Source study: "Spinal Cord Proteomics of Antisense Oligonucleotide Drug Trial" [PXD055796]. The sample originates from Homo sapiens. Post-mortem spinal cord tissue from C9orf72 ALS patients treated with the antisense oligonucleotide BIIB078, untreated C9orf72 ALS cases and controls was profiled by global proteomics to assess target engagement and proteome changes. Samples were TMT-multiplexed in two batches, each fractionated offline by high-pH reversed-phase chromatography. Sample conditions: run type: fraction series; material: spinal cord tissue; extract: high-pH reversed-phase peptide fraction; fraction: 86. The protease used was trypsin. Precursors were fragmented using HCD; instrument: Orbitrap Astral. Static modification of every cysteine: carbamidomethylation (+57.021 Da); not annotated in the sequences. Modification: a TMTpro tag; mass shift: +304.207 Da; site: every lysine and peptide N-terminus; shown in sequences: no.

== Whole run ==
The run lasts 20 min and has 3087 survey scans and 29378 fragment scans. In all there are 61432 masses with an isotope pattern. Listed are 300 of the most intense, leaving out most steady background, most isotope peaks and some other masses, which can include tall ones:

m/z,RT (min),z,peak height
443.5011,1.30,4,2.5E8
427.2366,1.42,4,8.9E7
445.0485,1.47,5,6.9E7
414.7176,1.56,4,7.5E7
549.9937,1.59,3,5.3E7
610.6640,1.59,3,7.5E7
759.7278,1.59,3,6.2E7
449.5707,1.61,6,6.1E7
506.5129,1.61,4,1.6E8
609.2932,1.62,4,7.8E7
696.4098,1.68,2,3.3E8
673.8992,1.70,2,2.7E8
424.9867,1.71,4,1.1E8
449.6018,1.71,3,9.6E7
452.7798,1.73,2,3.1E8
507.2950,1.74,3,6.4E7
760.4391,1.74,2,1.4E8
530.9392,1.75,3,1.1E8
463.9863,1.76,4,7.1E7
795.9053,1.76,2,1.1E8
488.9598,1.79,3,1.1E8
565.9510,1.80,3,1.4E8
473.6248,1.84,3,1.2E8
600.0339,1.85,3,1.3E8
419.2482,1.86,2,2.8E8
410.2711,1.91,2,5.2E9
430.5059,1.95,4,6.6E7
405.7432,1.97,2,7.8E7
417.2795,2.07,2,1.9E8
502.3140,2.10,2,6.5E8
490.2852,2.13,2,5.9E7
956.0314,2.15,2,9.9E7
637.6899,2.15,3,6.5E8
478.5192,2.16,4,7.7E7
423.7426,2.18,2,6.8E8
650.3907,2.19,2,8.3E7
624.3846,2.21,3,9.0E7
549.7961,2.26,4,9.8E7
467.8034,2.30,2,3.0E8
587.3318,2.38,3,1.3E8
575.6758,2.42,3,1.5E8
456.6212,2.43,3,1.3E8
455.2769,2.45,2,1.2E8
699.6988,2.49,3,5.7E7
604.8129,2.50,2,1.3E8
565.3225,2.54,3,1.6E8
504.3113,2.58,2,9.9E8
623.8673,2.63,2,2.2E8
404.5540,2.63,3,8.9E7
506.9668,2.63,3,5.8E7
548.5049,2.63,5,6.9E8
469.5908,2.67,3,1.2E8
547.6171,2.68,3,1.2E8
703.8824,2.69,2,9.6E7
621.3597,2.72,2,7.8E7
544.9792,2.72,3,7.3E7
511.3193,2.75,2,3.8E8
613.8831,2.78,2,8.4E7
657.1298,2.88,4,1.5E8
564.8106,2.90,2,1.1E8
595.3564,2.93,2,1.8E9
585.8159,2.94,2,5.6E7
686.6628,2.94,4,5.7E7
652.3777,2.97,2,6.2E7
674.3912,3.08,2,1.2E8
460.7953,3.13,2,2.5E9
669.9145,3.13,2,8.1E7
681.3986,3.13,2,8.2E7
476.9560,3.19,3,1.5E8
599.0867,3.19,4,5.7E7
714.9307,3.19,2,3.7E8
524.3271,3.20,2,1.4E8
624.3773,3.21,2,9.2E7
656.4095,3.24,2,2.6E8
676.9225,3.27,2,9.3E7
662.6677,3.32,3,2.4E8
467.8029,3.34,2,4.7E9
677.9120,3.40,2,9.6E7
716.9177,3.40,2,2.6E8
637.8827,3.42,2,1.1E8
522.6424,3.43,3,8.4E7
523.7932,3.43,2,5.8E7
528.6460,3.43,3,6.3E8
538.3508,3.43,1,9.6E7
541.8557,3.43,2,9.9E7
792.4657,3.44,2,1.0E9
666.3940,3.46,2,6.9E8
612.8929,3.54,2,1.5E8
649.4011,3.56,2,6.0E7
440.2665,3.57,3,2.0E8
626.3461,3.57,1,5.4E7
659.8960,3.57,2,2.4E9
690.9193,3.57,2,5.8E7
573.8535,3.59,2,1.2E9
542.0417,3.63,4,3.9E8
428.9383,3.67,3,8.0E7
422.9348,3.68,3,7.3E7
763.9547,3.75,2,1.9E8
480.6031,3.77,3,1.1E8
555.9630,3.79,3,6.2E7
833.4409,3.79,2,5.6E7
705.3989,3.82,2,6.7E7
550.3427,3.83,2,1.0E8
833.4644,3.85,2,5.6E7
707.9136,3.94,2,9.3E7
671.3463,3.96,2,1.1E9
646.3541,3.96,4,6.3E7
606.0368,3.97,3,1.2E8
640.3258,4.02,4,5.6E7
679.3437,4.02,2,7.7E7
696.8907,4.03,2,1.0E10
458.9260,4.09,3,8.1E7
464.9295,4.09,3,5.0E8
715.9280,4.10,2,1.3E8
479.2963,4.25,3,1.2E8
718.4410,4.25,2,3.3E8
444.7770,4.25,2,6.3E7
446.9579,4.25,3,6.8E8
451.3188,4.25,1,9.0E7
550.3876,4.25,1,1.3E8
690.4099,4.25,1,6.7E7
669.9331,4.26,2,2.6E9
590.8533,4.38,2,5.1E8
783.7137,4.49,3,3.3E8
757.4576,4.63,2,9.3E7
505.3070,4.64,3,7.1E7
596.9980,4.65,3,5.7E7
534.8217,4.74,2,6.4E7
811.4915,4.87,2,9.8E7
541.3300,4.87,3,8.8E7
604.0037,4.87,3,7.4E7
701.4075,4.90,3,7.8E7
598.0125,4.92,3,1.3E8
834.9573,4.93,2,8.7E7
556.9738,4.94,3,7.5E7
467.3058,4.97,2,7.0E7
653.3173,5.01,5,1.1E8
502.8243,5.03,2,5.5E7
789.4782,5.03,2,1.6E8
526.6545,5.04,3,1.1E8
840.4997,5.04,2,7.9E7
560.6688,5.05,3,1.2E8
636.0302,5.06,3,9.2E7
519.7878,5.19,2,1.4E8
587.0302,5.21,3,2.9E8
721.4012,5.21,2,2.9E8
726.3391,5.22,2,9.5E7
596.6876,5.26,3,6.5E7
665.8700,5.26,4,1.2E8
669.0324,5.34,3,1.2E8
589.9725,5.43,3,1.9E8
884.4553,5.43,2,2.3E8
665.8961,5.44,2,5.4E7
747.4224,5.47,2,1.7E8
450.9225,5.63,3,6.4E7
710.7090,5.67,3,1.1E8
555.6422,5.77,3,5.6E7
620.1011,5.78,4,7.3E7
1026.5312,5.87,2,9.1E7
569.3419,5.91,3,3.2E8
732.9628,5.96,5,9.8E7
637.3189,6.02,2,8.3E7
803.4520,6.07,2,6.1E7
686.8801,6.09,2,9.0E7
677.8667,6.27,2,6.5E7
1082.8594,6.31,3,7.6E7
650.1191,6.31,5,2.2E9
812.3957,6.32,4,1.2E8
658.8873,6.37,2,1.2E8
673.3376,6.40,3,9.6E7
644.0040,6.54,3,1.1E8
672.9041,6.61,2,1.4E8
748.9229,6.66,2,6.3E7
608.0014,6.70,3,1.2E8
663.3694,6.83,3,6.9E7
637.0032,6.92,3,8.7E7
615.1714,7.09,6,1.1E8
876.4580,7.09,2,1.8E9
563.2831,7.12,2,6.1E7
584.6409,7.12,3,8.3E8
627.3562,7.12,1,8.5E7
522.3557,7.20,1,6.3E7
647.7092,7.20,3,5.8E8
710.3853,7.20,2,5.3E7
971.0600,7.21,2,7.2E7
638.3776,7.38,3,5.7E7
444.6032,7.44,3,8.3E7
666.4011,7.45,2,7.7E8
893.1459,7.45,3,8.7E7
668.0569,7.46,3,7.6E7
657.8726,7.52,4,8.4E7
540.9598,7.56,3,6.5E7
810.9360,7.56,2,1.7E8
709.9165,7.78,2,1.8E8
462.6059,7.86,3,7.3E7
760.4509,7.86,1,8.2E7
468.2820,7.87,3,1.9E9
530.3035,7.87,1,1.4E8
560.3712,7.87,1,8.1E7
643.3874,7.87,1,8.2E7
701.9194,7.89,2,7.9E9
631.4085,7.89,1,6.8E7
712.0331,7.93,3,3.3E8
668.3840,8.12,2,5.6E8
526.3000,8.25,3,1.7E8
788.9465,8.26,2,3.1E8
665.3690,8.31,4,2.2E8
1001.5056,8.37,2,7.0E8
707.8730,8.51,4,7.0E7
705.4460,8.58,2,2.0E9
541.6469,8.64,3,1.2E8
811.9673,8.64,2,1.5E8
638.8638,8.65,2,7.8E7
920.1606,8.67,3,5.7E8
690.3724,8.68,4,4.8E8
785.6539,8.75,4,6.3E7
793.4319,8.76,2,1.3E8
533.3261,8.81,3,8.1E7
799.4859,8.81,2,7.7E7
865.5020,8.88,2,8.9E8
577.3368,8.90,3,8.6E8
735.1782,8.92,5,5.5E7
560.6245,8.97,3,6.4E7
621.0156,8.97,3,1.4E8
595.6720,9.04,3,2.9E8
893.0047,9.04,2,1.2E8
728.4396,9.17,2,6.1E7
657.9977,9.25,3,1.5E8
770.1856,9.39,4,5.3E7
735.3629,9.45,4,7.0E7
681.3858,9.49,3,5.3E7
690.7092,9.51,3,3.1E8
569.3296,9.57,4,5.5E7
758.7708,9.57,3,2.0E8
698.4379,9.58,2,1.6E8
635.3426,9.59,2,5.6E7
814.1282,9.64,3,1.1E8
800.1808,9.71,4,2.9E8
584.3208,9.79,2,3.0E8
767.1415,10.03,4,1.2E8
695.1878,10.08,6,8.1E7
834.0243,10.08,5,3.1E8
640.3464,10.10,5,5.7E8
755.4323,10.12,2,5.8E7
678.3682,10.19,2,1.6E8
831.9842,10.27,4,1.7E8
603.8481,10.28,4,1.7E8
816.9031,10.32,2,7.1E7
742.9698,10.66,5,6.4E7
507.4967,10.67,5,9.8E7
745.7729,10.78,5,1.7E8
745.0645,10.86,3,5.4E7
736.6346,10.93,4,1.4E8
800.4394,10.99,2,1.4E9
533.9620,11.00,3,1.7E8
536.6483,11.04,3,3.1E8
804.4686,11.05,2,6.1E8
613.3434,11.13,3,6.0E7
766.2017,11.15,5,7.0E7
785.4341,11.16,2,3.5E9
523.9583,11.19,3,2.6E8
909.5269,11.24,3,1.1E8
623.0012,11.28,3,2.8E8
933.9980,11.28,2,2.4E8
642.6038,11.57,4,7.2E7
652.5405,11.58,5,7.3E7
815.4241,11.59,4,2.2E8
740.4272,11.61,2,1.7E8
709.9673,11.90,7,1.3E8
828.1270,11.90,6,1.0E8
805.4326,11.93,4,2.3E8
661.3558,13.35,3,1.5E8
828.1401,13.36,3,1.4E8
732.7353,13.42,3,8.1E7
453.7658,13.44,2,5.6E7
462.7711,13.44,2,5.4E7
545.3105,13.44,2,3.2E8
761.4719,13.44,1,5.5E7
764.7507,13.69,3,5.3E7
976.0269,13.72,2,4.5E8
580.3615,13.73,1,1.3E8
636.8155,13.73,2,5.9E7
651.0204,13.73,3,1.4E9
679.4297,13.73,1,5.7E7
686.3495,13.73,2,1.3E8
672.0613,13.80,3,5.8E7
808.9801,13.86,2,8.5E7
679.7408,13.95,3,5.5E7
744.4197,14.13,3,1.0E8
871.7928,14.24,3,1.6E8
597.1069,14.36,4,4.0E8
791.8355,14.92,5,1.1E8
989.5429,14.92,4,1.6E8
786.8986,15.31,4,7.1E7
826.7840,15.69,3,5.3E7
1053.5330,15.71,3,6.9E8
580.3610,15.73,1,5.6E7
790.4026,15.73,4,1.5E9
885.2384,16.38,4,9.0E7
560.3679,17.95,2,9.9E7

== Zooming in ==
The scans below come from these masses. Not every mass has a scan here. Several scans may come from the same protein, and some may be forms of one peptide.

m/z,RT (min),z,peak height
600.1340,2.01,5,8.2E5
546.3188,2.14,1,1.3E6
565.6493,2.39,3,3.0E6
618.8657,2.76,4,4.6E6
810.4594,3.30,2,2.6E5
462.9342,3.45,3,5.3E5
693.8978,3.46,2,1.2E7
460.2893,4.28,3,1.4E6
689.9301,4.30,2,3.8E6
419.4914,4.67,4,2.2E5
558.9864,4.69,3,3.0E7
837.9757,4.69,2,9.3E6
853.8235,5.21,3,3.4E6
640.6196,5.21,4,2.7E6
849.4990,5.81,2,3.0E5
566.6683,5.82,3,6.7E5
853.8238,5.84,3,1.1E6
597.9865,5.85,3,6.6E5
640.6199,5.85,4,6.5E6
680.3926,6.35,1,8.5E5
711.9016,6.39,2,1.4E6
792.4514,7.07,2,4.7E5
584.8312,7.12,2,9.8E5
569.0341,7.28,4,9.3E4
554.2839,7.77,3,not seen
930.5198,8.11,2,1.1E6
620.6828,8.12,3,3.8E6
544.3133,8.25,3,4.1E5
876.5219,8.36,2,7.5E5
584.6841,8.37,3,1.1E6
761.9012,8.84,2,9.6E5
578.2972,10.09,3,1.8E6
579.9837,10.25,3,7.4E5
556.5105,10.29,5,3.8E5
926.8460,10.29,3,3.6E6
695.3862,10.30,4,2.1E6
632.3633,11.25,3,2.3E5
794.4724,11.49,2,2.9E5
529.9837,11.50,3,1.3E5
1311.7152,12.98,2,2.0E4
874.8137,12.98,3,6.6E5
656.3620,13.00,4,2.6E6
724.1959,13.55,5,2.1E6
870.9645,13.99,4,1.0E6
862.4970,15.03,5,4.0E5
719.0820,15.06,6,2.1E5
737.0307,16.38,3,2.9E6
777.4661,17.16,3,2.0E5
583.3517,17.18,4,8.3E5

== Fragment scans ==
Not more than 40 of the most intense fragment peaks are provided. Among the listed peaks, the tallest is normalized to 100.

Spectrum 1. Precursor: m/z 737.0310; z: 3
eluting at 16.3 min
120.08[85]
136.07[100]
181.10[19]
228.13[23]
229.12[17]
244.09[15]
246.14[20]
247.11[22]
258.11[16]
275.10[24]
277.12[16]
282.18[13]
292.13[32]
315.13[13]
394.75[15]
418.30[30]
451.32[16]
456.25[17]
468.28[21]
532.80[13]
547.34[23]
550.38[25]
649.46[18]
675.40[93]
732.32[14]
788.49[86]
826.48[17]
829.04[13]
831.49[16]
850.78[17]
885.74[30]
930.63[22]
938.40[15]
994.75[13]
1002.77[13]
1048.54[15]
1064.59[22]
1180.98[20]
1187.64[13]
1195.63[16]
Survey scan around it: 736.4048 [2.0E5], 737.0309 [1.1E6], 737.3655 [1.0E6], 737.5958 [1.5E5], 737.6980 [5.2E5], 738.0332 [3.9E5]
Explained peaks:
418.30 b(1) +L
547.34 b(2) +E
675.40 b(3) +Q
788.49 b(4) +L
1064.59 b(6) +FE
1195.63 b(7) +M
228.13 y(2)-H2O
229.12 y(2)-NH3
244.09 int DQ
258.11 int EQ
277.12 int FE
292.13 int QY
315.13 int ADQ
120.08 Imm-F
136.07 Imm-Y
Leading candidate: LEQLFEMADQYQYQV (90%)

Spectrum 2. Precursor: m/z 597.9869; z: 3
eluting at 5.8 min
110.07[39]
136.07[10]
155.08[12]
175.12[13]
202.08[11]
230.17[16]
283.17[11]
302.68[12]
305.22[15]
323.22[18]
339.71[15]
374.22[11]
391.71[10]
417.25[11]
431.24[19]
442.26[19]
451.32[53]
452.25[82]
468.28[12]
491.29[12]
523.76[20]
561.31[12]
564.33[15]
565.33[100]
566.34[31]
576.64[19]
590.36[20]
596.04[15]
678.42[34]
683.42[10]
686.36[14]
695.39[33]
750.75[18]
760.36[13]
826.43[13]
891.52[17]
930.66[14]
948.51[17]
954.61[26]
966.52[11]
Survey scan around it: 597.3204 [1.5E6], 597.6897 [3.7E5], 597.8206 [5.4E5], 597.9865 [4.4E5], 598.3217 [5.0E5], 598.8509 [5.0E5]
Explained peaks:
451.32 y(1) +K
566.34 y(2) +D
695.39 y(3) +E
826.43 y(4) +M
452.25 b(1) +M[+15.9949]
565.33 b(2) +L
678.42 b(3) +L
966.52 b(6) +NSS
948.51 b(6)-H2O
202.08 int NS
305.22 whole tag
Leading candidate: M[+15.9949]LLNSSMEDK (99%)

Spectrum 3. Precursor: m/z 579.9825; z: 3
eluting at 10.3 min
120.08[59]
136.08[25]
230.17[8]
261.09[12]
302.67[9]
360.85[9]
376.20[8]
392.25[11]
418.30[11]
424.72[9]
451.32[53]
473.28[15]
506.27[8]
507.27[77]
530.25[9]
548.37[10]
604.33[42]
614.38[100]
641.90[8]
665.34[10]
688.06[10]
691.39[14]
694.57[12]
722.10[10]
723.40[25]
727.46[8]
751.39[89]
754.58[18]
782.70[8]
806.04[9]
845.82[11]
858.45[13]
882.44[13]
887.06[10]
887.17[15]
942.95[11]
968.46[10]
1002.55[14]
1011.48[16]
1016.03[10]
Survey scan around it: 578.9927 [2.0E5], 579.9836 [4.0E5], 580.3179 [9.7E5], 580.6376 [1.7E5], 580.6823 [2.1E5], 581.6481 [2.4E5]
Explained peaks:
451.32 y(1) +K
614.38 y(2) +Y
727.46 y(3) +I
392.25 b(1) +S
507.27 b(2) +D
604.33 b(3) +P
751.39 b(4) +F
882.44 b(5) +M
1011.48 b(6) +E
665.34 y(8)-NH3(2+)
723.40 a(4)
261.09 int ME
120.08 Imm-F
136.08 Imm-Y
Leading candidate: SDPFMEIYK (99%)

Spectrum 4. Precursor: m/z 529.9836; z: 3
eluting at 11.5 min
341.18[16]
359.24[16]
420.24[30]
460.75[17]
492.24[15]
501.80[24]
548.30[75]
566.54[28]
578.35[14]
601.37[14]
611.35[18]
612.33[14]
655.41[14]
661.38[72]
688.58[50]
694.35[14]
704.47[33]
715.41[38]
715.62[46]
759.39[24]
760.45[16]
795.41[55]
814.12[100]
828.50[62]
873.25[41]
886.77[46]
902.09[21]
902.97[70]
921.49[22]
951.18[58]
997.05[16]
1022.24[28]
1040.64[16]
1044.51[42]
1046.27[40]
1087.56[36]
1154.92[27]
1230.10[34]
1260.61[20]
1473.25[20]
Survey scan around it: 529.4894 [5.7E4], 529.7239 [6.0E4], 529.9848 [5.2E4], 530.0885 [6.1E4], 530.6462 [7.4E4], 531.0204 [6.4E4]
Explained peaks:
359.24 y(3) +ALR
601.37 y(5) +IE
715.41 y(6) +N
828.50 y(7) +L
1040.64 y(9) +LV
420.24 b(1) +D
548.30 b(2) +Q
661.38 b(3) +L
760.45 b(4) +V
Leading candidate: DQLVLNIEALR (99%)

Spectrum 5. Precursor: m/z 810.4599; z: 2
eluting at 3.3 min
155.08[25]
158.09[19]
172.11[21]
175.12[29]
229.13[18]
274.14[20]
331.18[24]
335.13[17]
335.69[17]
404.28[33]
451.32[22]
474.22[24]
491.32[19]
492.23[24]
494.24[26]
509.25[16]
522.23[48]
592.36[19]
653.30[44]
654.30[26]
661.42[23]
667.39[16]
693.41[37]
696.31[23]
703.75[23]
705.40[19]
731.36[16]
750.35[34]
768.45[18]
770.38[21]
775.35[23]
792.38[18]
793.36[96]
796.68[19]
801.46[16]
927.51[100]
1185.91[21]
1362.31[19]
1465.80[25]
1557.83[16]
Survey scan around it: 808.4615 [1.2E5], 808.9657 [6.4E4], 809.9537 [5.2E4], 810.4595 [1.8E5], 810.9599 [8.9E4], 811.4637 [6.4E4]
Explained peaks:
451.32 y(1) +K
667.39 y(3) +SE
927.51 y(5) +PY
404.28 b(1) +V
592.36 b(3) +ST
693.41 b(4) +T
801.46 p-H2O(2+)
Leading candidate: VSTTPYSEK (99%)

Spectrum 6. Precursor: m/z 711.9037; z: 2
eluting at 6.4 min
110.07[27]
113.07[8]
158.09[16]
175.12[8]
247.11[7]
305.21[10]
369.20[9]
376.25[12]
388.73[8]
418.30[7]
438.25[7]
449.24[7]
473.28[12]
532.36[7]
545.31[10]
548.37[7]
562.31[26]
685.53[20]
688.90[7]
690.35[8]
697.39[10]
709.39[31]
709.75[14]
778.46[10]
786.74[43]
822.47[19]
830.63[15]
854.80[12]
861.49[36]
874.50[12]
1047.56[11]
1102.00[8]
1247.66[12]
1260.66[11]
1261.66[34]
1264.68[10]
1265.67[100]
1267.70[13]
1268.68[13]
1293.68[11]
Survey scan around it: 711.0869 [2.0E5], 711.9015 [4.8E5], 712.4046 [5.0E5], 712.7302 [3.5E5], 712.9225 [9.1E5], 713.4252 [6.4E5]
Explained peaks:
175.12 y(1) +R
473.28 y(4) +QGI
861.49 y(7) +FIQ
1047.56 y(9) +AD
376.25 b(1) +A
562.31 b(3) +AD
709.39 b(4) +F
822.47 b(5) +I
158.09 y(1)-NH3
697.39 y(6)-NH3
305.21 whole tag
Leading candidate: AADFIQQGIR (99%)

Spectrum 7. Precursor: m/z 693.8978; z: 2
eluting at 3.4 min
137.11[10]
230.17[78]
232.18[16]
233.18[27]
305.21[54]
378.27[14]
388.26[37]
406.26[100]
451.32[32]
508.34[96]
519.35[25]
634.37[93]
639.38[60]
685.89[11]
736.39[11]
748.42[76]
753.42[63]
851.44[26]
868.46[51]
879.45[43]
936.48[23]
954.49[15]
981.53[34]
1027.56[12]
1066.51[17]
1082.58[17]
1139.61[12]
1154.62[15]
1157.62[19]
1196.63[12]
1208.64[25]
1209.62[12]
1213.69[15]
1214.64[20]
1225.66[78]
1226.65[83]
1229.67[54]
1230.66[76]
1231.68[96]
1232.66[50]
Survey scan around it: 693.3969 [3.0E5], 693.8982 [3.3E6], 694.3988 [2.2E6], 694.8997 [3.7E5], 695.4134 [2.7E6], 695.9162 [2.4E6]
Explained peaks:
451.32 y(1) +K
508.34 y(2) +G
639.38 y(3) +M
753.42 y(4) +N
868.46 y(5) +D
981.53 y(6) +I
406.26 b(1) +T
519.35 b(2) +I
634.37 b(3) +D
748.42 b(4) +N
879.45 b(5) +M
936.48 b(6) +G
736.39 y(4)-NH3
378.27 a(1)
305.21 whole tag
Leading candidate: TIDNMGK (99%)

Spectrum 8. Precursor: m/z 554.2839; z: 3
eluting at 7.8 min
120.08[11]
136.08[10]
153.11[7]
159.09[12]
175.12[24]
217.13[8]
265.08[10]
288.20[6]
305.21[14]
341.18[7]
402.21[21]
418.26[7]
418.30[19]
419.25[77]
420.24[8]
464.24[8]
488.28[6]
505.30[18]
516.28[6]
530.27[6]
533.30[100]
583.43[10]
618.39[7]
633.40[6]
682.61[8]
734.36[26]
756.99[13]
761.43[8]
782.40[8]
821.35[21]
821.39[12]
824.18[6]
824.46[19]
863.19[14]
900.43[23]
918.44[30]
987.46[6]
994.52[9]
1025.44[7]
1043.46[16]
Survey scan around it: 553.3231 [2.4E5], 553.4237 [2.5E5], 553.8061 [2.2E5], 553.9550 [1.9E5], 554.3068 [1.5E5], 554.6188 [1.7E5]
Explained peaks:
175.12 y(1) +R
734.36 y(5)
821.39 y(6) +S
918.44 y(7) +P
419.25 b(1) +N
533.30 b(2) +N
402.21 y(3)-NH3
530.27 y(4)-H2O
900.43 y(7)-H2O
516.28 b(2)-NH3
505.30 a(2)
618.39 a(3)
120.08 Imm-F
159.09 Imm-W
305.21 whole tag
Leading candidate: NNLN[-17.0265]PSWEPFR (70%)

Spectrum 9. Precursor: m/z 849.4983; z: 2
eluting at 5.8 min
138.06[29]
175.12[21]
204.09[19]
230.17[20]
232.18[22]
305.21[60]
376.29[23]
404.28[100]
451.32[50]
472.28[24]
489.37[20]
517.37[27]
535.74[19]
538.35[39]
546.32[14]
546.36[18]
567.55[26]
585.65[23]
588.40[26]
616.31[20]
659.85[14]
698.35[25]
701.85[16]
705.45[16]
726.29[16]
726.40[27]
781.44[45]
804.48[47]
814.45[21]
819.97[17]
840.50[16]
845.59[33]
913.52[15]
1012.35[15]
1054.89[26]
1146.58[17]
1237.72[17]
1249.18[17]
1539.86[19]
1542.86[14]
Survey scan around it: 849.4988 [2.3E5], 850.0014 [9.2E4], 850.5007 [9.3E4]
Explained peaks:
451.32 y(1) +K
538.35 y(2) +S
781.44 y(4) +NE
404.28 b(1) +V
517.37 b(2) +I
588.40 b(3) +A
804.48 b(5) +TD
376.29 a(1)
489.37 a(2)
840.50 p-H2O(2+)
305.21 whole tag
Leading candidate: VIATDINESK (99%)

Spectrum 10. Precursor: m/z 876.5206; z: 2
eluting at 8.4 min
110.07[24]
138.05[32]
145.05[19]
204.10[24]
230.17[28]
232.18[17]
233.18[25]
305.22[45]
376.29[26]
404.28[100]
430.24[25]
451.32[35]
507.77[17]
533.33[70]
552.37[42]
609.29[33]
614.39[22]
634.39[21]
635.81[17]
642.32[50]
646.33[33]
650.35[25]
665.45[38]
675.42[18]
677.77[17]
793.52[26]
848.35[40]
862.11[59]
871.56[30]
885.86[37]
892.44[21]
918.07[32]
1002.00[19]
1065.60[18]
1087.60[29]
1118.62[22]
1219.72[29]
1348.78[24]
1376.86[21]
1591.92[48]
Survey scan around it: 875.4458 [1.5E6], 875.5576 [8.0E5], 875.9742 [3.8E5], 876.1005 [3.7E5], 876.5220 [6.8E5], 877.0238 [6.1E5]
Explained peaks:
451.32 y(1) +K
552.37 y(2) +T
665.45 y(3) +L
793.52 y(5) +GA
1219.72 y(9)
1348.78 y(10) +E
404.28 b(1) +V
533.33 b(2) +E
1087.60 b(8)
376.29 a(1)
305.22 whole tag
Leading candidate: VEPSLEGALTK (99%)

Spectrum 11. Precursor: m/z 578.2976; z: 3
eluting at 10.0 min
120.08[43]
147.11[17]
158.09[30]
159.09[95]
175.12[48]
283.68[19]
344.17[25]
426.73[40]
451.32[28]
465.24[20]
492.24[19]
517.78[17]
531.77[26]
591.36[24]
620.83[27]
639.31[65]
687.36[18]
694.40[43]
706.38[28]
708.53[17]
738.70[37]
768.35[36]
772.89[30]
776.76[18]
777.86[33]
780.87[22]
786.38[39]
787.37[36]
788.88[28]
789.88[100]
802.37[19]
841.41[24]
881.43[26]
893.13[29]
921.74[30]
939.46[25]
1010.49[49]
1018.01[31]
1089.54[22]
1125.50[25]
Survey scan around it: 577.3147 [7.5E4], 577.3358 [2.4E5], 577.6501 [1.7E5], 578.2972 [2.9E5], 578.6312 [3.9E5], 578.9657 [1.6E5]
Explained peaks:
175.12 y(1) +R
492.24 y(3) +MW
639.31 y(4) +F
768.35 y(5) +E
881.43 y(6) +I
1125.50 y(8) +DE
426.73 b(4)(2+)
158.09 y(1)-NH3
344.17 y(2)-NH3
591.36 b(2)-NH3
706.38 b(3)-NH3
120.08 Imm-F
159.09 Imm-W
Leading candidate: FRDEIEFMWR (99%)

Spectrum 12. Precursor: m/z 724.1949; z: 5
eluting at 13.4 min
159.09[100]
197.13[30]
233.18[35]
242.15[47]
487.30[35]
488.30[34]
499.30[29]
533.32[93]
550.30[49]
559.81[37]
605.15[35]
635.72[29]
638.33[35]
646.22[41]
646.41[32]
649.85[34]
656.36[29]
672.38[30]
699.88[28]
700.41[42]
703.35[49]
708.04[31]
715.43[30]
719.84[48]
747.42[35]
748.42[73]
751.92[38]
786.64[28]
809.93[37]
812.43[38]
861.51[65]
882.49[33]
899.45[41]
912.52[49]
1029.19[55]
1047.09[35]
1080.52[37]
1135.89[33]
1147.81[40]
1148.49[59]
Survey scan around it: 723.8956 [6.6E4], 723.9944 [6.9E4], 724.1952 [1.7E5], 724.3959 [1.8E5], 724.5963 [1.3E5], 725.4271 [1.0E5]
Explained peaks:
499.30 y(4)
812.43 y(7) +PTD
899.45 y(8) +S
533.32 b(2) +VE
646.41 b(3) +L
715.43 b(4)-H2O
159.09 Imm-W
Leading candidate: VELSEQQLQLWPSDVDKLSPTDNLPR at M+1 (60%)

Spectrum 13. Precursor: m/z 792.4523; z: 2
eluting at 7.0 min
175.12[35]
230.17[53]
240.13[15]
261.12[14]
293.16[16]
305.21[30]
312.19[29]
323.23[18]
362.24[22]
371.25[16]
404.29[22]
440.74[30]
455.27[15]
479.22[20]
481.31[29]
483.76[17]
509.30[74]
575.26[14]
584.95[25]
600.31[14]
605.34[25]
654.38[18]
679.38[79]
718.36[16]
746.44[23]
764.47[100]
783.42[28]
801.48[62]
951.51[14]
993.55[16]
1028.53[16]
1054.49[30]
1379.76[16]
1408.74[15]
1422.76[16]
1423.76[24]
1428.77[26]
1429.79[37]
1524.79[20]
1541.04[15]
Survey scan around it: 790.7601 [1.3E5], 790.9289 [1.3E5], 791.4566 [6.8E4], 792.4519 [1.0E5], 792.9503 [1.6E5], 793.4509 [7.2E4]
Explained peaks:
175.12 y(1) +R
801.48 y(7)
654.38 b(3) +VSY
783.42 b(4) +E
993.55 b(6) +PI
305.21 whole tag
Leading candidate: VSYEPITTTLR (99%)

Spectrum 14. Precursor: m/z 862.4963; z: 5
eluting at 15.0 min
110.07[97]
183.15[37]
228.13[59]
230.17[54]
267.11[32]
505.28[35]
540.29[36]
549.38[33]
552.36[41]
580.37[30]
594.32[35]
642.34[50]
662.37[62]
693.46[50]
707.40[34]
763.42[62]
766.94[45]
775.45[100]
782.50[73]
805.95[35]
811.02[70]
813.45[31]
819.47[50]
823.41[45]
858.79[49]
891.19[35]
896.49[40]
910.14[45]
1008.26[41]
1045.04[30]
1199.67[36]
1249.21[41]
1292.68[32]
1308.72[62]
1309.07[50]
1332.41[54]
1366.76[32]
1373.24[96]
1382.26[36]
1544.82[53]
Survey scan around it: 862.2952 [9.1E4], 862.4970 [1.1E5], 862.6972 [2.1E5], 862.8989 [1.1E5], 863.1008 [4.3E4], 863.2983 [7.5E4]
Explained peaks:
580.37 y(2) +EK
693.46 y(3) +L
782.50 y(8)(2+)
811.02 y(9)(2+) +G
662.37 b(3) +DIE
775.45 b(4) +I
642.34 b(8)(2+)
819.47 b(11)(2+) +LQL
858.79 b(16)(3+)
896.49 b(17)(3+) +I
110.07 Imm-H
Leading candidate: DIEIIHEELQLKDEEMIGPIIDKLEK at M+1 (85%)

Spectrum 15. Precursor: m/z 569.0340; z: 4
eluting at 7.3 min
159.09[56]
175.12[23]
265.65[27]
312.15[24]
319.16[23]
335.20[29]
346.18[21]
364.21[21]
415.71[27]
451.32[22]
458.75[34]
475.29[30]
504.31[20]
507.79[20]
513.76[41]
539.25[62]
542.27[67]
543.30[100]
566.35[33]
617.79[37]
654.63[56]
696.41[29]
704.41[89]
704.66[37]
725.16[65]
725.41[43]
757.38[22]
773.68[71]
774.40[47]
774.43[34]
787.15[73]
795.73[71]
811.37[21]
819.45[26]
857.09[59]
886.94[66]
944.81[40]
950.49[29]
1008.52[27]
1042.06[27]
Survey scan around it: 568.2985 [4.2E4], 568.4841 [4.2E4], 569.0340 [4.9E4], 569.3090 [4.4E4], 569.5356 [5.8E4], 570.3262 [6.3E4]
Explained peaks:
175.12 y(1) +R
513.76 y(9)(2+)
542.27 y(10)(2+) +G
539.25 b(7)(2+)
1008.52 y(9)-H2O
757.38 y(14)-H2O(2+)
159.09 Imm-W
Leading candidate: GHGWDYGIGGGWDHISVR (60%)

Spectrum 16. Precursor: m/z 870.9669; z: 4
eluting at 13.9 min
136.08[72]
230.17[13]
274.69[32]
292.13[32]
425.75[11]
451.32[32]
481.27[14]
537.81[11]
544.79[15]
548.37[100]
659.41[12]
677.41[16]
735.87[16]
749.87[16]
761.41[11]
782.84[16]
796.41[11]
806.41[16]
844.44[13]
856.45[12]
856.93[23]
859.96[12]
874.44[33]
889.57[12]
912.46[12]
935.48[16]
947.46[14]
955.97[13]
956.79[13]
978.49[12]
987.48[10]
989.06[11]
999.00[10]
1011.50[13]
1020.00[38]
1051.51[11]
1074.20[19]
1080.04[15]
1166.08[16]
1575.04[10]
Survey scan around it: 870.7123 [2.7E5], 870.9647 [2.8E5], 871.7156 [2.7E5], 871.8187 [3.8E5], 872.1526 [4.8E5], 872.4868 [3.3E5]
Explained peaks:
451.32 y(1) +K
548.37 y(2) +P
274.69 y(2)(2+)
677.41 y(3) +E
889.57 y(5) +LV
987.48 b(13)(2+)
1051.51 b(14)(2+) +Q
659.41 y(3)-H2O
136.08 Imm-Y
Leading candidate: ERLEQLFEM[+15.9949]ADQYQYQVVLVEPK at M+1 (90%)

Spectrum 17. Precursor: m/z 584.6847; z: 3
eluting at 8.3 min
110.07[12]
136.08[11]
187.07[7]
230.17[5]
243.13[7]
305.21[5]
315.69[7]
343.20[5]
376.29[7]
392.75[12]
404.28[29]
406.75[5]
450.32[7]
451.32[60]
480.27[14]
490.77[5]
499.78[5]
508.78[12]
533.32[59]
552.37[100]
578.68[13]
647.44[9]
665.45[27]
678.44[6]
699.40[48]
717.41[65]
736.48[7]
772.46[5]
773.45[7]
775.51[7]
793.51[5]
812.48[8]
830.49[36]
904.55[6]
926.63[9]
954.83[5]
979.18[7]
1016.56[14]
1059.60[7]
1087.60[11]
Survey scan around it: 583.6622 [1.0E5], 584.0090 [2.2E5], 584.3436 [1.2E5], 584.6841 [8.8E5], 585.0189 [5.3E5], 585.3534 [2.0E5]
Same neutral mass as scan 10, at another charge and at about the same time. Recurring here: that scan's b(1), b(2), b(8), y(1), y(2), y(3) and y(5).
Explained peaks:
451.32 y(1) +K
552.37 y(2) +T
665.45 y(3) +L
736.48 y(4) +A
793.51 y(5) +G
404.28 b(1) +V
533.32 b(2) +E
717.41 b(4) +PS
830.49 b(5) +L
1016.56 b(7) +EG
1087.60 b(8) +A
647.44 y(3)-H2O
775.51 y(5)-H2O
904.55 y(6)-H2O
699.40 b(4)-H2O
812.48 b(5)-H2O
376.29 a(1)
1059.60 a(8)
578.68 p-H2O(3+)
187.07 int EG
243.13 int LE
343.20 int GALT
305.21 whole tag
Leading candidate: VEPSLEGALTK (99%)

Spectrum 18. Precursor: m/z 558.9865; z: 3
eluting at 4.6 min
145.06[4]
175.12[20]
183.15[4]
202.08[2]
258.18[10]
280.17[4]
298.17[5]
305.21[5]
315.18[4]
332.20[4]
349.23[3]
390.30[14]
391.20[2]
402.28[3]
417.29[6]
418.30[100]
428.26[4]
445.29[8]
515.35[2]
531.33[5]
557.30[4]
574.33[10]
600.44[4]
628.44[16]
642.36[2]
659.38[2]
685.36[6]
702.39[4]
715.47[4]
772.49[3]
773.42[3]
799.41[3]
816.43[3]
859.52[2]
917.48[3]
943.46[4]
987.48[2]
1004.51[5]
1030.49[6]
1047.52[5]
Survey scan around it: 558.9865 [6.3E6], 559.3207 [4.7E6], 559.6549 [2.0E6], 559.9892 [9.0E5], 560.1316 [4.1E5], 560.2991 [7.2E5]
Explained peaks:
175.12 y(1) +R
332.20 y(2) +R[+0.9840]
445.29 y(3) +I
574.33 y(4) +E
702.39 y(5) +Q
816.43 y(6) +N
1047.52 y(9) +SGS
418.30 b(1) +I
515.35 b(2) +P
628.44 b(3) +L
715.47 b(4) +S
772.49 b(5) +G
859.52 b(6) +S
315.18 y(2)-NH3
428.26 y(3)-NH3
557.30 y(4)-NH3
685.36 y(5)-NH3
799.41 y(6)-NH3
943.46 y(8)-NH3
1030.49 y(9)-NH3
390.30 a(1)
600.44 a(3)
145.06 int SG
202.08 int SN
280.17 int PLS-H2O
298.17 int PLS
305.21 whole tag
Leading candidate: IPLSGSNQEIR[+0.9840]R (90%)

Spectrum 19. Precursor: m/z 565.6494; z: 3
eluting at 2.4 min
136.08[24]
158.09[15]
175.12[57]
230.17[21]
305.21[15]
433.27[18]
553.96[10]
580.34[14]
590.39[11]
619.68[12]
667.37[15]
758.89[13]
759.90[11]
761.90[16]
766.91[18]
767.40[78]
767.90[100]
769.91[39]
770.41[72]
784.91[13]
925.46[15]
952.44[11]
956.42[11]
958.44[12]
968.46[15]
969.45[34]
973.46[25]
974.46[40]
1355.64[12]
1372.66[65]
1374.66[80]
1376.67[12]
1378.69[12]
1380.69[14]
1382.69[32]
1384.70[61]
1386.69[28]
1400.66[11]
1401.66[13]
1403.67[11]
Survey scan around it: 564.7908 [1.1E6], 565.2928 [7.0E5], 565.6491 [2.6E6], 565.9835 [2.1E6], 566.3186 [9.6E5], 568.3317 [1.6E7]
Explained peaks:
175.12 y(1) +R
433.27 b(2) +GA
580.34 b(3) +F
667.37 b(4) +S
925.46 b(6) +EE
158.09 y(1)-NH3
590.39 y(2)-NH3
136.08 Imm-Y
305.21 whole tag
Leading candidate: GAFSEEYKR (99%)

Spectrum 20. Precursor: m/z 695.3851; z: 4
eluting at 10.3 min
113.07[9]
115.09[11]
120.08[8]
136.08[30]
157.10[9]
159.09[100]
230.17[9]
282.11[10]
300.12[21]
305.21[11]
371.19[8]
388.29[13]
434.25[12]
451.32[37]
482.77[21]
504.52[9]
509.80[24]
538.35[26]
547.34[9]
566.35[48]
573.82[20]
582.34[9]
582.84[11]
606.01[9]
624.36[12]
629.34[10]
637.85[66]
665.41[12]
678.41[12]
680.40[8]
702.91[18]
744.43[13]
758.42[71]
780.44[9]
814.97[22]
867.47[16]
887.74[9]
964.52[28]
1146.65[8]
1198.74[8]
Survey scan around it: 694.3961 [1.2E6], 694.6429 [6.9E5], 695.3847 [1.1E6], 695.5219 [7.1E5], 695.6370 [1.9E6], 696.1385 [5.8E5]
Explained peaks:
451.32 y(1) +K
566.35 y(2) +D
665.41 y(3) +V
780.44 y(4) +D
867.47 y(5) +S
964.52 y(6) +P
482.77 y(6)(2+)
509.80 b(6)(2+)
1146.65 b(7) +Q
573.82 b(7)(2+)
637.85 b(8)(2+) +Q
758.42 b(10)(2+) +LQ
814.97 b(11)(2+) +L
629.34 b(8)-NH3(2+)
282.11 int PSD-H2O
300.12 int PSD
159.09 Imm-W
305.21 whole tag
Leading candidate: RVELSEQQLQLWPSDVDK (99%)

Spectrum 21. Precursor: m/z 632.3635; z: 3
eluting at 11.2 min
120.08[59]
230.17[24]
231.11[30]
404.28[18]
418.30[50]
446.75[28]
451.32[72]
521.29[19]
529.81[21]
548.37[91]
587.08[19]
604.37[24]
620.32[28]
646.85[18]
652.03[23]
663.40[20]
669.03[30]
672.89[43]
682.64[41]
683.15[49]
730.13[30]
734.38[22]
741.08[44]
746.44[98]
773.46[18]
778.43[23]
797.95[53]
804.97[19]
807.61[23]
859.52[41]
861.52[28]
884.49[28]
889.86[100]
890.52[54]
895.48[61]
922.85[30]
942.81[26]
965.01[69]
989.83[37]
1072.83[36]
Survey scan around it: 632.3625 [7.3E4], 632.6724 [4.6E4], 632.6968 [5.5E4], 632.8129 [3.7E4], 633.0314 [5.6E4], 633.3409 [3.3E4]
Explained peaks:
451.32 y(1) +K
548.37 y(2) +P
663.40 y(3) +D
418.30 b(1) +L
746.44 b(4) +VDN
859.52 b(5) +I
120.08 Imm-F
Leading candidate: LVDNIFPEDPK (99%)

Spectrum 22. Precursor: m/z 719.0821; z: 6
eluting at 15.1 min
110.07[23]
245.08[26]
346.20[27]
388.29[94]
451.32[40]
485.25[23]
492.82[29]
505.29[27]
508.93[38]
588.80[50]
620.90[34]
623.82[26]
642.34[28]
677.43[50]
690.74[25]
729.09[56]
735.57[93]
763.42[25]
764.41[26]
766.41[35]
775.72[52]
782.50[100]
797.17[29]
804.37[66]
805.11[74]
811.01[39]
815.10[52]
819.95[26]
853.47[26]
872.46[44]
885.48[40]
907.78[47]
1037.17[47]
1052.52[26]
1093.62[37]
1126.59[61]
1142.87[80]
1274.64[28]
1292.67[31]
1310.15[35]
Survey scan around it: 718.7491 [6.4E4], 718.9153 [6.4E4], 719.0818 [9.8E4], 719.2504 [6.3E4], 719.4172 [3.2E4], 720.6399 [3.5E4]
Explained peaks:
451.32 y(1) +K
620.90 y(5)(2+)
677.43 y(6)(2+) +I
782.50 y(8)(2+) +PI
811.01 y(9)(2+) +G
642.34 b(8)(2+)
690.74 b(12)(3+)
729.09 b(13)(3+) +D
815.10 b(15)(3+) +EE
110.07 Imm-H
Leading candidate: DIEIIHEELQLKDEEMIGPIIDKLEK at M+2 (60%)

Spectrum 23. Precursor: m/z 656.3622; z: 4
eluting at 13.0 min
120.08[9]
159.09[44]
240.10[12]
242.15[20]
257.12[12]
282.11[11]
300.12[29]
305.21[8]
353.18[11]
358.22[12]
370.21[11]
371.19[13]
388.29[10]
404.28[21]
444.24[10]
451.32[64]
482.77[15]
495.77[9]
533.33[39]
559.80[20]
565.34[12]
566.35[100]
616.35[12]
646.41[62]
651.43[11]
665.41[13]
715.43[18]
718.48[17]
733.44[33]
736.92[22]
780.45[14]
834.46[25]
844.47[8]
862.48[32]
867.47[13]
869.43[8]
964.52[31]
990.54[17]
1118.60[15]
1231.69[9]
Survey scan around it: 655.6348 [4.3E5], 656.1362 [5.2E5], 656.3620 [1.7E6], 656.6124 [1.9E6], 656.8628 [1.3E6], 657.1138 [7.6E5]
Relative to scan 20, the neutral mass is about 156.09 Da lighter. Shared peaks include scan 20's y(1), y(2), y(3), y(4), y(5), y(6) and y(6)(2+). Moved by the same mass: scan 20's b(7) to 990.54 (b(6) here).
Explained peaks:
451.32 y(1) +K
566.35 y(2) +D
665.41 y(3) +V
780.45 y(4) +D
867.47 y(5) +S
964.52 y(6) +P
482.77 y(6)(2+)
404.28 b(1) +V
533.33 b(2) +E
646.41 b(3) +L
733.44 b(4) +S
862.48 b(5) +E
990.54 b(6) +Q
1118.60 b(7) +Q
1231.69 b(8) +L
715.43 b(4)-H2O
844.47 b(5)-H2O
242.15 int QL
257.12 int QQ
282.11 int PSD-H2O
300.12 int PSD
370.21 int QQL
159.09 Imm-W
305.21 whole tag
Leading candidate: VELSEQQLQLWPSDVDK (99%)

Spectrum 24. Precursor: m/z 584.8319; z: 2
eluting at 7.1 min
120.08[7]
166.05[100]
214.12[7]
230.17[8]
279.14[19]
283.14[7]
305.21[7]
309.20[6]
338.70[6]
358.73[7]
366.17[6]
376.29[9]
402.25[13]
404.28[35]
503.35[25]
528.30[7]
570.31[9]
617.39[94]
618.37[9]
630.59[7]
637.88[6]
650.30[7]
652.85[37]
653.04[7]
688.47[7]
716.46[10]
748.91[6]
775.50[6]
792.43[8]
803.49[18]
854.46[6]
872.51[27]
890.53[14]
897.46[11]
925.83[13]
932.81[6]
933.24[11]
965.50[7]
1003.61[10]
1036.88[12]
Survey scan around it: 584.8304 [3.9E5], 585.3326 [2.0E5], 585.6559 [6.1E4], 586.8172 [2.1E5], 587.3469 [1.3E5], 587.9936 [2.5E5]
Explained peaks:
166.05 y(1) +M[+15.9949]
279.14 y(2) +I
366.17 y(3) +S
404.28 b(1) +V
503.35 b(2) +V
617.39 b(3) +N
716.46 b(4) +V
803.49 b(5) +S
890.53 b(6) +S
1003.61 b(7) +I
872.51 b(6)-H2O
376.29 a(1)
688.47 a(4)
775.50 a(5)
214.12 int VN
305.21 whole tag
Leading candidate: VVNVSSIM[+15.9949] (99%)

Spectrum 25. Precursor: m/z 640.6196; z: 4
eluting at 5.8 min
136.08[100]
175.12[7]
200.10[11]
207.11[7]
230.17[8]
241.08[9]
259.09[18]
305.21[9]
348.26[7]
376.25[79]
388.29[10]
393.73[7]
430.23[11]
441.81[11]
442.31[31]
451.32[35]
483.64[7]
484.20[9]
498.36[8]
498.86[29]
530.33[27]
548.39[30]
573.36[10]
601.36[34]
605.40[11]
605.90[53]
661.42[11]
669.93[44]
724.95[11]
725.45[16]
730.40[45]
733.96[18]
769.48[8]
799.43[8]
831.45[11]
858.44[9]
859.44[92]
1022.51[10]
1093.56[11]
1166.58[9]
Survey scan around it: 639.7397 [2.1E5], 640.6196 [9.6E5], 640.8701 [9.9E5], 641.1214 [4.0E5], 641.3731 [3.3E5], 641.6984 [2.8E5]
Explained peaks:
451.32 y(1) +K
442.31 y(2)(2+) +K
498.86 y(3)(2+) +L
548.39 y(4)(2+) +V
605.90 y(5)(2+) +D
669.93 y(6)(2+) +Q
733.96 y(7)(2+) +Q
769.48 y(8)(2+) +A
376.25 b(1) +A
530.33 b(3) +PG
601.36 b(4) +A
730.40 b(5) +E
859.44 b(6) +E
1022.51 b(7) +Y
1093.56 b(8) +A
661.42 y(6)-NH3(2+)
724.95 y(7)-H2O(2+)
725.45 y(7)-NH3(2+)
348.26 a(1)
573.36 a(4)
831.45 a(6)
200.10 int AQ
241.08 int EE-H2O
259.09 int EE
484.20 int PGAEE
136.08 Imm-Y
305.21 whole tag
Leading candidate: APGAEEYAQQDVLKK (99%)

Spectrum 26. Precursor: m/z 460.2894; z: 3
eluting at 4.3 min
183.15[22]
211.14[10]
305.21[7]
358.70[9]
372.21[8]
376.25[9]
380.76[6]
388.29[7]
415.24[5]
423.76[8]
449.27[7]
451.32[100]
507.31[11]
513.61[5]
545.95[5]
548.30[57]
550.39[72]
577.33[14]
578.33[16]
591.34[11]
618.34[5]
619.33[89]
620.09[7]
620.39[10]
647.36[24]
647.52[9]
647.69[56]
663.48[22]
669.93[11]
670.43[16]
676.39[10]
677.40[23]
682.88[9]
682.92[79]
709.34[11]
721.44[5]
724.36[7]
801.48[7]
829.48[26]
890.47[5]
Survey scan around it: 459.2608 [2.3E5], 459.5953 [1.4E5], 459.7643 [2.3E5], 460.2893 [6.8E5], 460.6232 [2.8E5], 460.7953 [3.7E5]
Explained peaks:
451.32 y(1) +K
550.39 y(2) +V
663.48 y(3) +L
380.76 y(4)(2+) +P
376.25 b(1) +A
548.30 b(3) +GD
619.33 b(4) +A
829.48 b(6) +PL
591.34 a(4)
801.48 a(6)
183.15 int PL-CO
211.14 int PL
305.21 whole tag
Leading candidate: AGDAPLVK (99%)

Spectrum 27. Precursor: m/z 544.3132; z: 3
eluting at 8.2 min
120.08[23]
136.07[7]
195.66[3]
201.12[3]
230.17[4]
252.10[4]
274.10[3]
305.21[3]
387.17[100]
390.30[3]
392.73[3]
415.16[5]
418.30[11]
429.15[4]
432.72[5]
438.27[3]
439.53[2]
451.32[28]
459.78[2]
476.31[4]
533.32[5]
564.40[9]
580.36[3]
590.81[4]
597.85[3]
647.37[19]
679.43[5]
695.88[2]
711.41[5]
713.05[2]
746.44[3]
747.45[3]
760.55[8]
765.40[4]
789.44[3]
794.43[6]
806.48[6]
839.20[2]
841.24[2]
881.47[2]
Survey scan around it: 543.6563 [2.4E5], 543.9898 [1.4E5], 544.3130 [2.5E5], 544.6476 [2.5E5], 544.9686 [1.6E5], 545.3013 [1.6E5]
Explained peaks:
451.32 y(1) +K
564.40 y(2) +I
679.43 y(3) +D
418.30 b(1) +I
533.32 b(2) +N[+0.9840]
647.37 b(3) +N
794.43 b(4) +F
881.47 b(5) +S
390.30 a(1)
274.10 int SAD
120.08 Imm-F
305.21 whole tag
Leading candidate: IN[+0.9840]NFSADIK (95%)

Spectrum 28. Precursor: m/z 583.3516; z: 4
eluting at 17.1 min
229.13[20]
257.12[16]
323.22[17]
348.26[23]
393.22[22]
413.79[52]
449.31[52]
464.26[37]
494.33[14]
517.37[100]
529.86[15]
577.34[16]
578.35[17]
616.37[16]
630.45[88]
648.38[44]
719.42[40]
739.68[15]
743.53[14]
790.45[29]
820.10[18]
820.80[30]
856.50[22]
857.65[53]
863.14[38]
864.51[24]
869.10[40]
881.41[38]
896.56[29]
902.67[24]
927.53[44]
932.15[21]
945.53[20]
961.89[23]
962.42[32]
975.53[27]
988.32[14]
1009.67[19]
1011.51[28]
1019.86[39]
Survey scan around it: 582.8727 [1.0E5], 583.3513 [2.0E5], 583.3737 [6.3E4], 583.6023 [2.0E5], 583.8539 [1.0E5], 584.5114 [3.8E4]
Explained peaks:
393.22 y(3) +FAR
464.26 y(4) +A
577.34 y(5) +L
648.38 y(6) +A
719.42 y(7) +A
790.45 y(8) +A
975.53 y(10) +GQ
517.37 b(2) +VI
630.45 b(3) +I
743.53 b(4) +L
229.13 y(2)-NH3
257.12 int AQG
Leading candidate: VIILTAAAQGIGQAAALAFAR (99%)

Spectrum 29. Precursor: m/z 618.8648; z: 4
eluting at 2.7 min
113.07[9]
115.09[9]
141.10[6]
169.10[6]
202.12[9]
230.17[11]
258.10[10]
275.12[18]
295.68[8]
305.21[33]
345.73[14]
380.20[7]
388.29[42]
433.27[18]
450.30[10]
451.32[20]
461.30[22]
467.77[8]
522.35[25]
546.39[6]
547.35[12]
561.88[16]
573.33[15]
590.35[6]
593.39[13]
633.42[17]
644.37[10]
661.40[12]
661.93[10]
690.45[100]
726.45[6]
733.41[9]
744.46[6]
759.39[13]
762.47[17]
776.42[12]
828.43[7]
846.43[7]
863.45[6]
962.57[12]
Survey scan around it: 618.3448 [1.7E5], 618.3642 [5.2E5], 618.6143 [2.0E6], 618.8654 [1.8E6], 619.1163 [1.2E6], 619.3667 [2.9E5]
Explained peaks:
451.32 y(1) +K
522.35 y(2) +A
593.39 y(3) +A
690.45 y(4) +P
345.73 y(4)(2+)
305.21 whole tag
Leading candidate: LEQGKRVSEM[+15.9949]PAAK (85%)

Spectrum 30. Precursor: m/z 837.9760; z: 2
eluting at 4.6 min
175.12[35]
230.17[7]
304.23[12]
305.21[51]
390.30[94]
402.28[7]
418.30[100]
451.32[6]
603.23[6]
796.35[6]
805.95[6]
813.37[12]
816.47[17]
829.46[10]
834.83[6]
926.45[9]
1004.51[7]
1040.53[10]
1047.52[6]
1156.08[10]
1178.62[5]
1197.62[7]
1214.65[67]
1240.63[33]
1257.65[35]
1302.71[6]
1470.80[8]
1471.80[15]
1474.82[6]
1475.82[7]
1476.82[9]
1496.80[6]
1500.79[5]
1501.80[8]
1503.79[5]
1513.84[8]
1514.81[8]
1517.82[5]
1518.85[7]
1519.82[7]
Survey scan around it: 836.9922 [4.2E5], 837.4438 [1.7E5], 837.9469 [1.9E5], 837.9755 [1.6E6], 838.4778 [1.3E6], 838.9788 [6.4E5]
Explained peaks:
175.12 y(1) +R
1047.52 y(9)
1257.65 y(11) +PL
418.30 b(1) +I
1240.63 y(11)-NH3
390.30 a(1)
829.46 p-NH3(2+)
305.21 whole tag
Leading candidate: IPLSGSNQEIR[+0.9840]R (35%)

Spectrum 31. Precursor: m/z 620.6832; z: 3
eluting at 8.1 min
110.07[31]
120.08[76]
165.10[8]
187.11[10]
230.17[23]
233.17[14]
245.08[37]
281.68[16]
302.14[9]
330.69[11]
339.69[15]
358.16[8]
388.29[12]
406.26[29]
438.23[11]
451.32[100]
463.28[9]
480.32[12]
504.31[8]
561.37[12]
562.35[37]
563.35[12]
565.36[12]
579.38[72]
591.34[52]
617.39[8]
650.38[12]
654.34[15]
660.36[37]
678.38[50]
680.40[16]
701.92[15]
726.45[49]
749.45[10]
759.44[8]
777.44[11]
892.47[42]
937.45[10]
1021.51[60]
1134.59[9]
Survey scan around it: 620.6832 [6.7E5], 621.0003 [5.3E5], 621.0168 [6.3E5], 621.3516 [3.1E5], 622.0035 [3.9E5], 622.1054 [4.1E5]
Explained peaks:
451.32 y(1) +K
579.38 y(2) +Q
726.45 y(3) +F
406.26 b(1) +T
463.28 b(2) +G
591.34 b(3) +Q
678.38 b(4) +S
777.44 b(5) +V
892.47 b(6) +D
1021.51 b(7) +E
1134.59 b(8) +L
561.37 y(2)-H2O
562.35 y(2)-NH3
281.68 y(2)-NH3(2+)
660.36 b(4)-H2O
759.44 b(5)-H2O
563.35 a(3)
650.38 a(4)
749.45 a(5)
187.11 int SV
245.08 int DE
302.14 int SVD
358.16 int DEL
120.08 Imm-F
Leading candidate: TGQSVDELFQK (99%)

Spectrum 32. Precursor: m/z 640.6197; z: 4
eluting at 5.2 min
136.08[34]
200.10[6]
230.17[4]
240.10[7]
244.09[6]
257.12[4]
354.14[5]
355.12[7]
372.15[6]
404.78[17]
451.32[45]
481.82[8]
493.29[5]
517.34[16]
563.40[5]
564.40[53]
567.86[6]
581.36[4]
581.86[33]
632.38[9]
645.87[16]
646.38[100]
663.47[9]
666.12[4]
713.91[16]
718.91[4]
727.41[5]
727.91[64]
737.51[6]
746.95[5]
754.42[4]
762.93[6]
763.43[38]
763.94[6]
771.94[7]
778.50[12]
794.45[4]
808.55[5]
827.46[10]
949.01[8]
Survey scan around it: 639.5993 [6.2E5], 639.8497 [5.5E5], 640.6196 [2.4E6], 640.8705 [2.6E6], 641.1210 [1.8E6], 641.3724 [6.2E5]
Explained peaks:
451.32 y(1) +K
564.40 y(2) +L
663.47 y(3) +V
778.50 y(4) +D
737.51 b(1) +K
808.55 b(2) +A
404.78 b(2)(2+)
481.82 b(4)(2+) +PG
517.34 b(5)(2+) +A
581.86 b(6)(2+) +E
646.38 b(7)(2+) +E
727.91 b(8)(2+) +Y
763.43 b(9)(2+) +A
827.46 b(10)(2+) +Q
949.01 b(12)(2+) +QD
718.91 b(8)-H2O(2+)
754.42 b(9)-H2O(2+)
200.10 int AQ
244.09 int QD
257.12 int QQ
372.15 int QQD
136.08 Imm-Y
Leading candidate: KAPGAEEYAQQDVLK (99%)

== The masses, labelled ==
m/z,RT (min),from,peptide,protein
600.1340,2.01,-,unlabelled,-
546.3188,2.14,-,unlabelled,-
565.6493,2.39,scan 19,GAFSEEYKR,CNP
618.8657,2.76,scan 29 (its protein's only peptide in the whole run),LEQGKRVSEM[+15.9949]PAAK,GTF2F1 (rests on one peptide)
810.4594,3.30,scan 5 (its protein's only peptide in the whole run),VSTTPYSEK,RUVBL2 (rests on one peptide)
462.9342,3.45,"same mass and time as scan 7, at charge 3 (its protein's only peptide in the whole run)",TIDNMGK,MAOA (rests on one peptide)
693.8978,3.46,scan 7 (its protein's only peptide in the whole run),TIDNMGK,MAOA (rests on one peptide)
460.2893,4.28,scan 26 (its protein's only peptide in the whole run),AGDAPLVK,PCDH9 (rests on one peptide)
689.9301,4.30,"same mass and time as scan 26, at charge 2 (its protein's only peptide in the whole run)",AGDAPLVK,PCDH9 (rests on one peptide)
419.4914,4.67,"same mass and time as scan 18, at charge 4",IPLSGSNQEIR[+0.9840]R,ERMN
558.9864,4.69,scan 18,IPLSGSNQEIR[+0.9840]R,ERMN
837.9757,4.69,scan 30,IPLSGSNQEIR[+0.9840]R (only a guess),"ERMN, if the peptide is right"
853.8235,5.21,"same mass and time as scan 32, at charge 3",KAPGAEEYAQQDVLK,CNP
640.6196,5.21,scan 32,KAPGAEEYAQQDVLK,CNP
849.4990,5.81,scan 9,VIATDINESK,BDH2
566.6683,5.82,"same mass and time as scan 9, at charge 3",VIATDINESK,BDH2
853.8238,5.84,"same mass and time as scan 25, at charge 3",APGAEEYAQQDVLKK,CNP
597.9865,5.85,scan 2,M[+15.9949]LLNSSMEDK,ERMN
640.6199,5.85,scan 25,APGAEEYAQQDVLKK,CNP
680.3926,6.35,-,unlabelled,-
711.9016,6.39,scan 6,AADFIQQGIR,BDH2
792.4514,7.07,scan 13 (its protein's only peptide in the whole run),VSYEPITTTLR,SCN8A (rests on one peptide)
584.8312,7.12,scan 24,VVNVSSIM[+15.9949],CBR1
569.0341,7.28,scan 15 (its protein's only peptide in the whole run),GHGWDYGIGGGWDHISVR (uncertain),"TECPR1, if the peptide is right (rests on one peptide)"
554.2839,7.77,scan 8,NNLN[-17.0265]PSWEPFR (uncertain),"CPNE6, if the peptide is right"
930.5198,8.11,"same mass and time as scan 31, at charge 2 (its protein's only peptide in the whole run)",TGQSVDELFQK,RAB24 (rests on one peptide)
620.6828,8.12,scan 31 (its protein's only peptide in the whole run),TGQSVDELFQK,RAB24 (rests on one peptide)
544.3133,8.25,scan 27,IN[+0.9840]NFSADIK,PLS3
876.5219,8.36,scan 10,VEPSLEGALTK,ERMN
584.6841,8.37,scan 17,VEPSLEGALTK,ERMN
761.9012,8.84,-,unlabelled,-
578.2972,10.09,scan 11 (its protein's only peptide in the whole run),FRDEIEFMWR,RMDN2 (rests on one peptide)
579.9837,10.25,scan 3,SDPFMEIYK,CPNE6
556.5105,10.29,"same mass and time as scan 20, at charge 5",RVELSEQQLQLWPSDVDK,CNP
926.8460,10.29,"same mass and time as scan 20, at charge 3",RVELSEQQLQLWPSDVDK,CNP
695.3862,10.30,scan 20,RVELSEQQLQLWPSDVDK,CNP
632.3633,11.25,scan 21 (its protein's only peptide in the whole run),LVDNIFPEDPK,EFR3A (rests on one peptide)
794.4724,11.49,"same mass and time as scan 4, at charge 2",DQLVLNIEALR,PPFIA1
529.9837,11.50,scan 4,DQLVLNIEALR,PPFIA1
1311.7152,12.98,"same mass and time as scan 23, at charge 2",VELSEQQLQLWPSDVDK,CNP
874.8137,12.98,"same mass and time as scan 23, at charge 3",VELSEQQLQLWPSDVDK,CNP
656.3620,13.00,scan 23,VELSEQQLQLWPSDVDK,CNP
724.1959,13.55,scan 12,VELSEQQLQLWPSDVDKLSPTDNLPR at M+1 (uncertain),"CNP, if the peptide is right"
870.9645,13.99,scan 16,ERLEQLFEM[+15.9949]ADQYQYQVVLVEPK at M+1,CNP
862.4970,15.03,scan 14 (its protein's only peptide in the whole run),DIEIIHEELQLKDEEMIGPIIDKLEK at M+1,OLA1 (rests on one peptide)
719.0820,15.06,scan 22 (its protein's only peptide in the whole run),DIEIIHEELQLKDEEMIGPIIDKLEK at M+2 (uncertain),"OLA1, if the peptide is right (rests on one peptide)"
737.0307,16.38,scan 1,LEQLFEMADQYQYQV,CNP
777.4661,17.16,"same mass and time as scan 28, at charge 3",VIILTAAAQGIGQAAALAFAR,BDH2
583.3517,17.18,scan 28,VIILTAAAQGIGQAAALAFAR,BDH2

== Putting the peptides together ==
- Scans 1, 16, 19, 20, 23, 25 and 32: 7 peptides of 2',3'-cyclic-nucleotide 3'-phosphodiesterase (CNP, P09543). These scans cover residues 94-102, 129-151, 261-276 and 299-316 of its 421 residues. Scan 12 may belong here too.
- Scans 2, 10, 17 and 18: 3 peptides of Ermin (ERMN, Q8TAM6). These scans cover residues 45-55, 68-77 and 118-129 of its 284 residues. Scan 30 may belong here too.
- Scans 6, 9 and 28: 3 peptides of Dehydrogenase/reductase SDR family member 6 (BDH2, Q9BUT1). These scans cover residues 8-28, 33-42 and 162-171 of its 245 residues.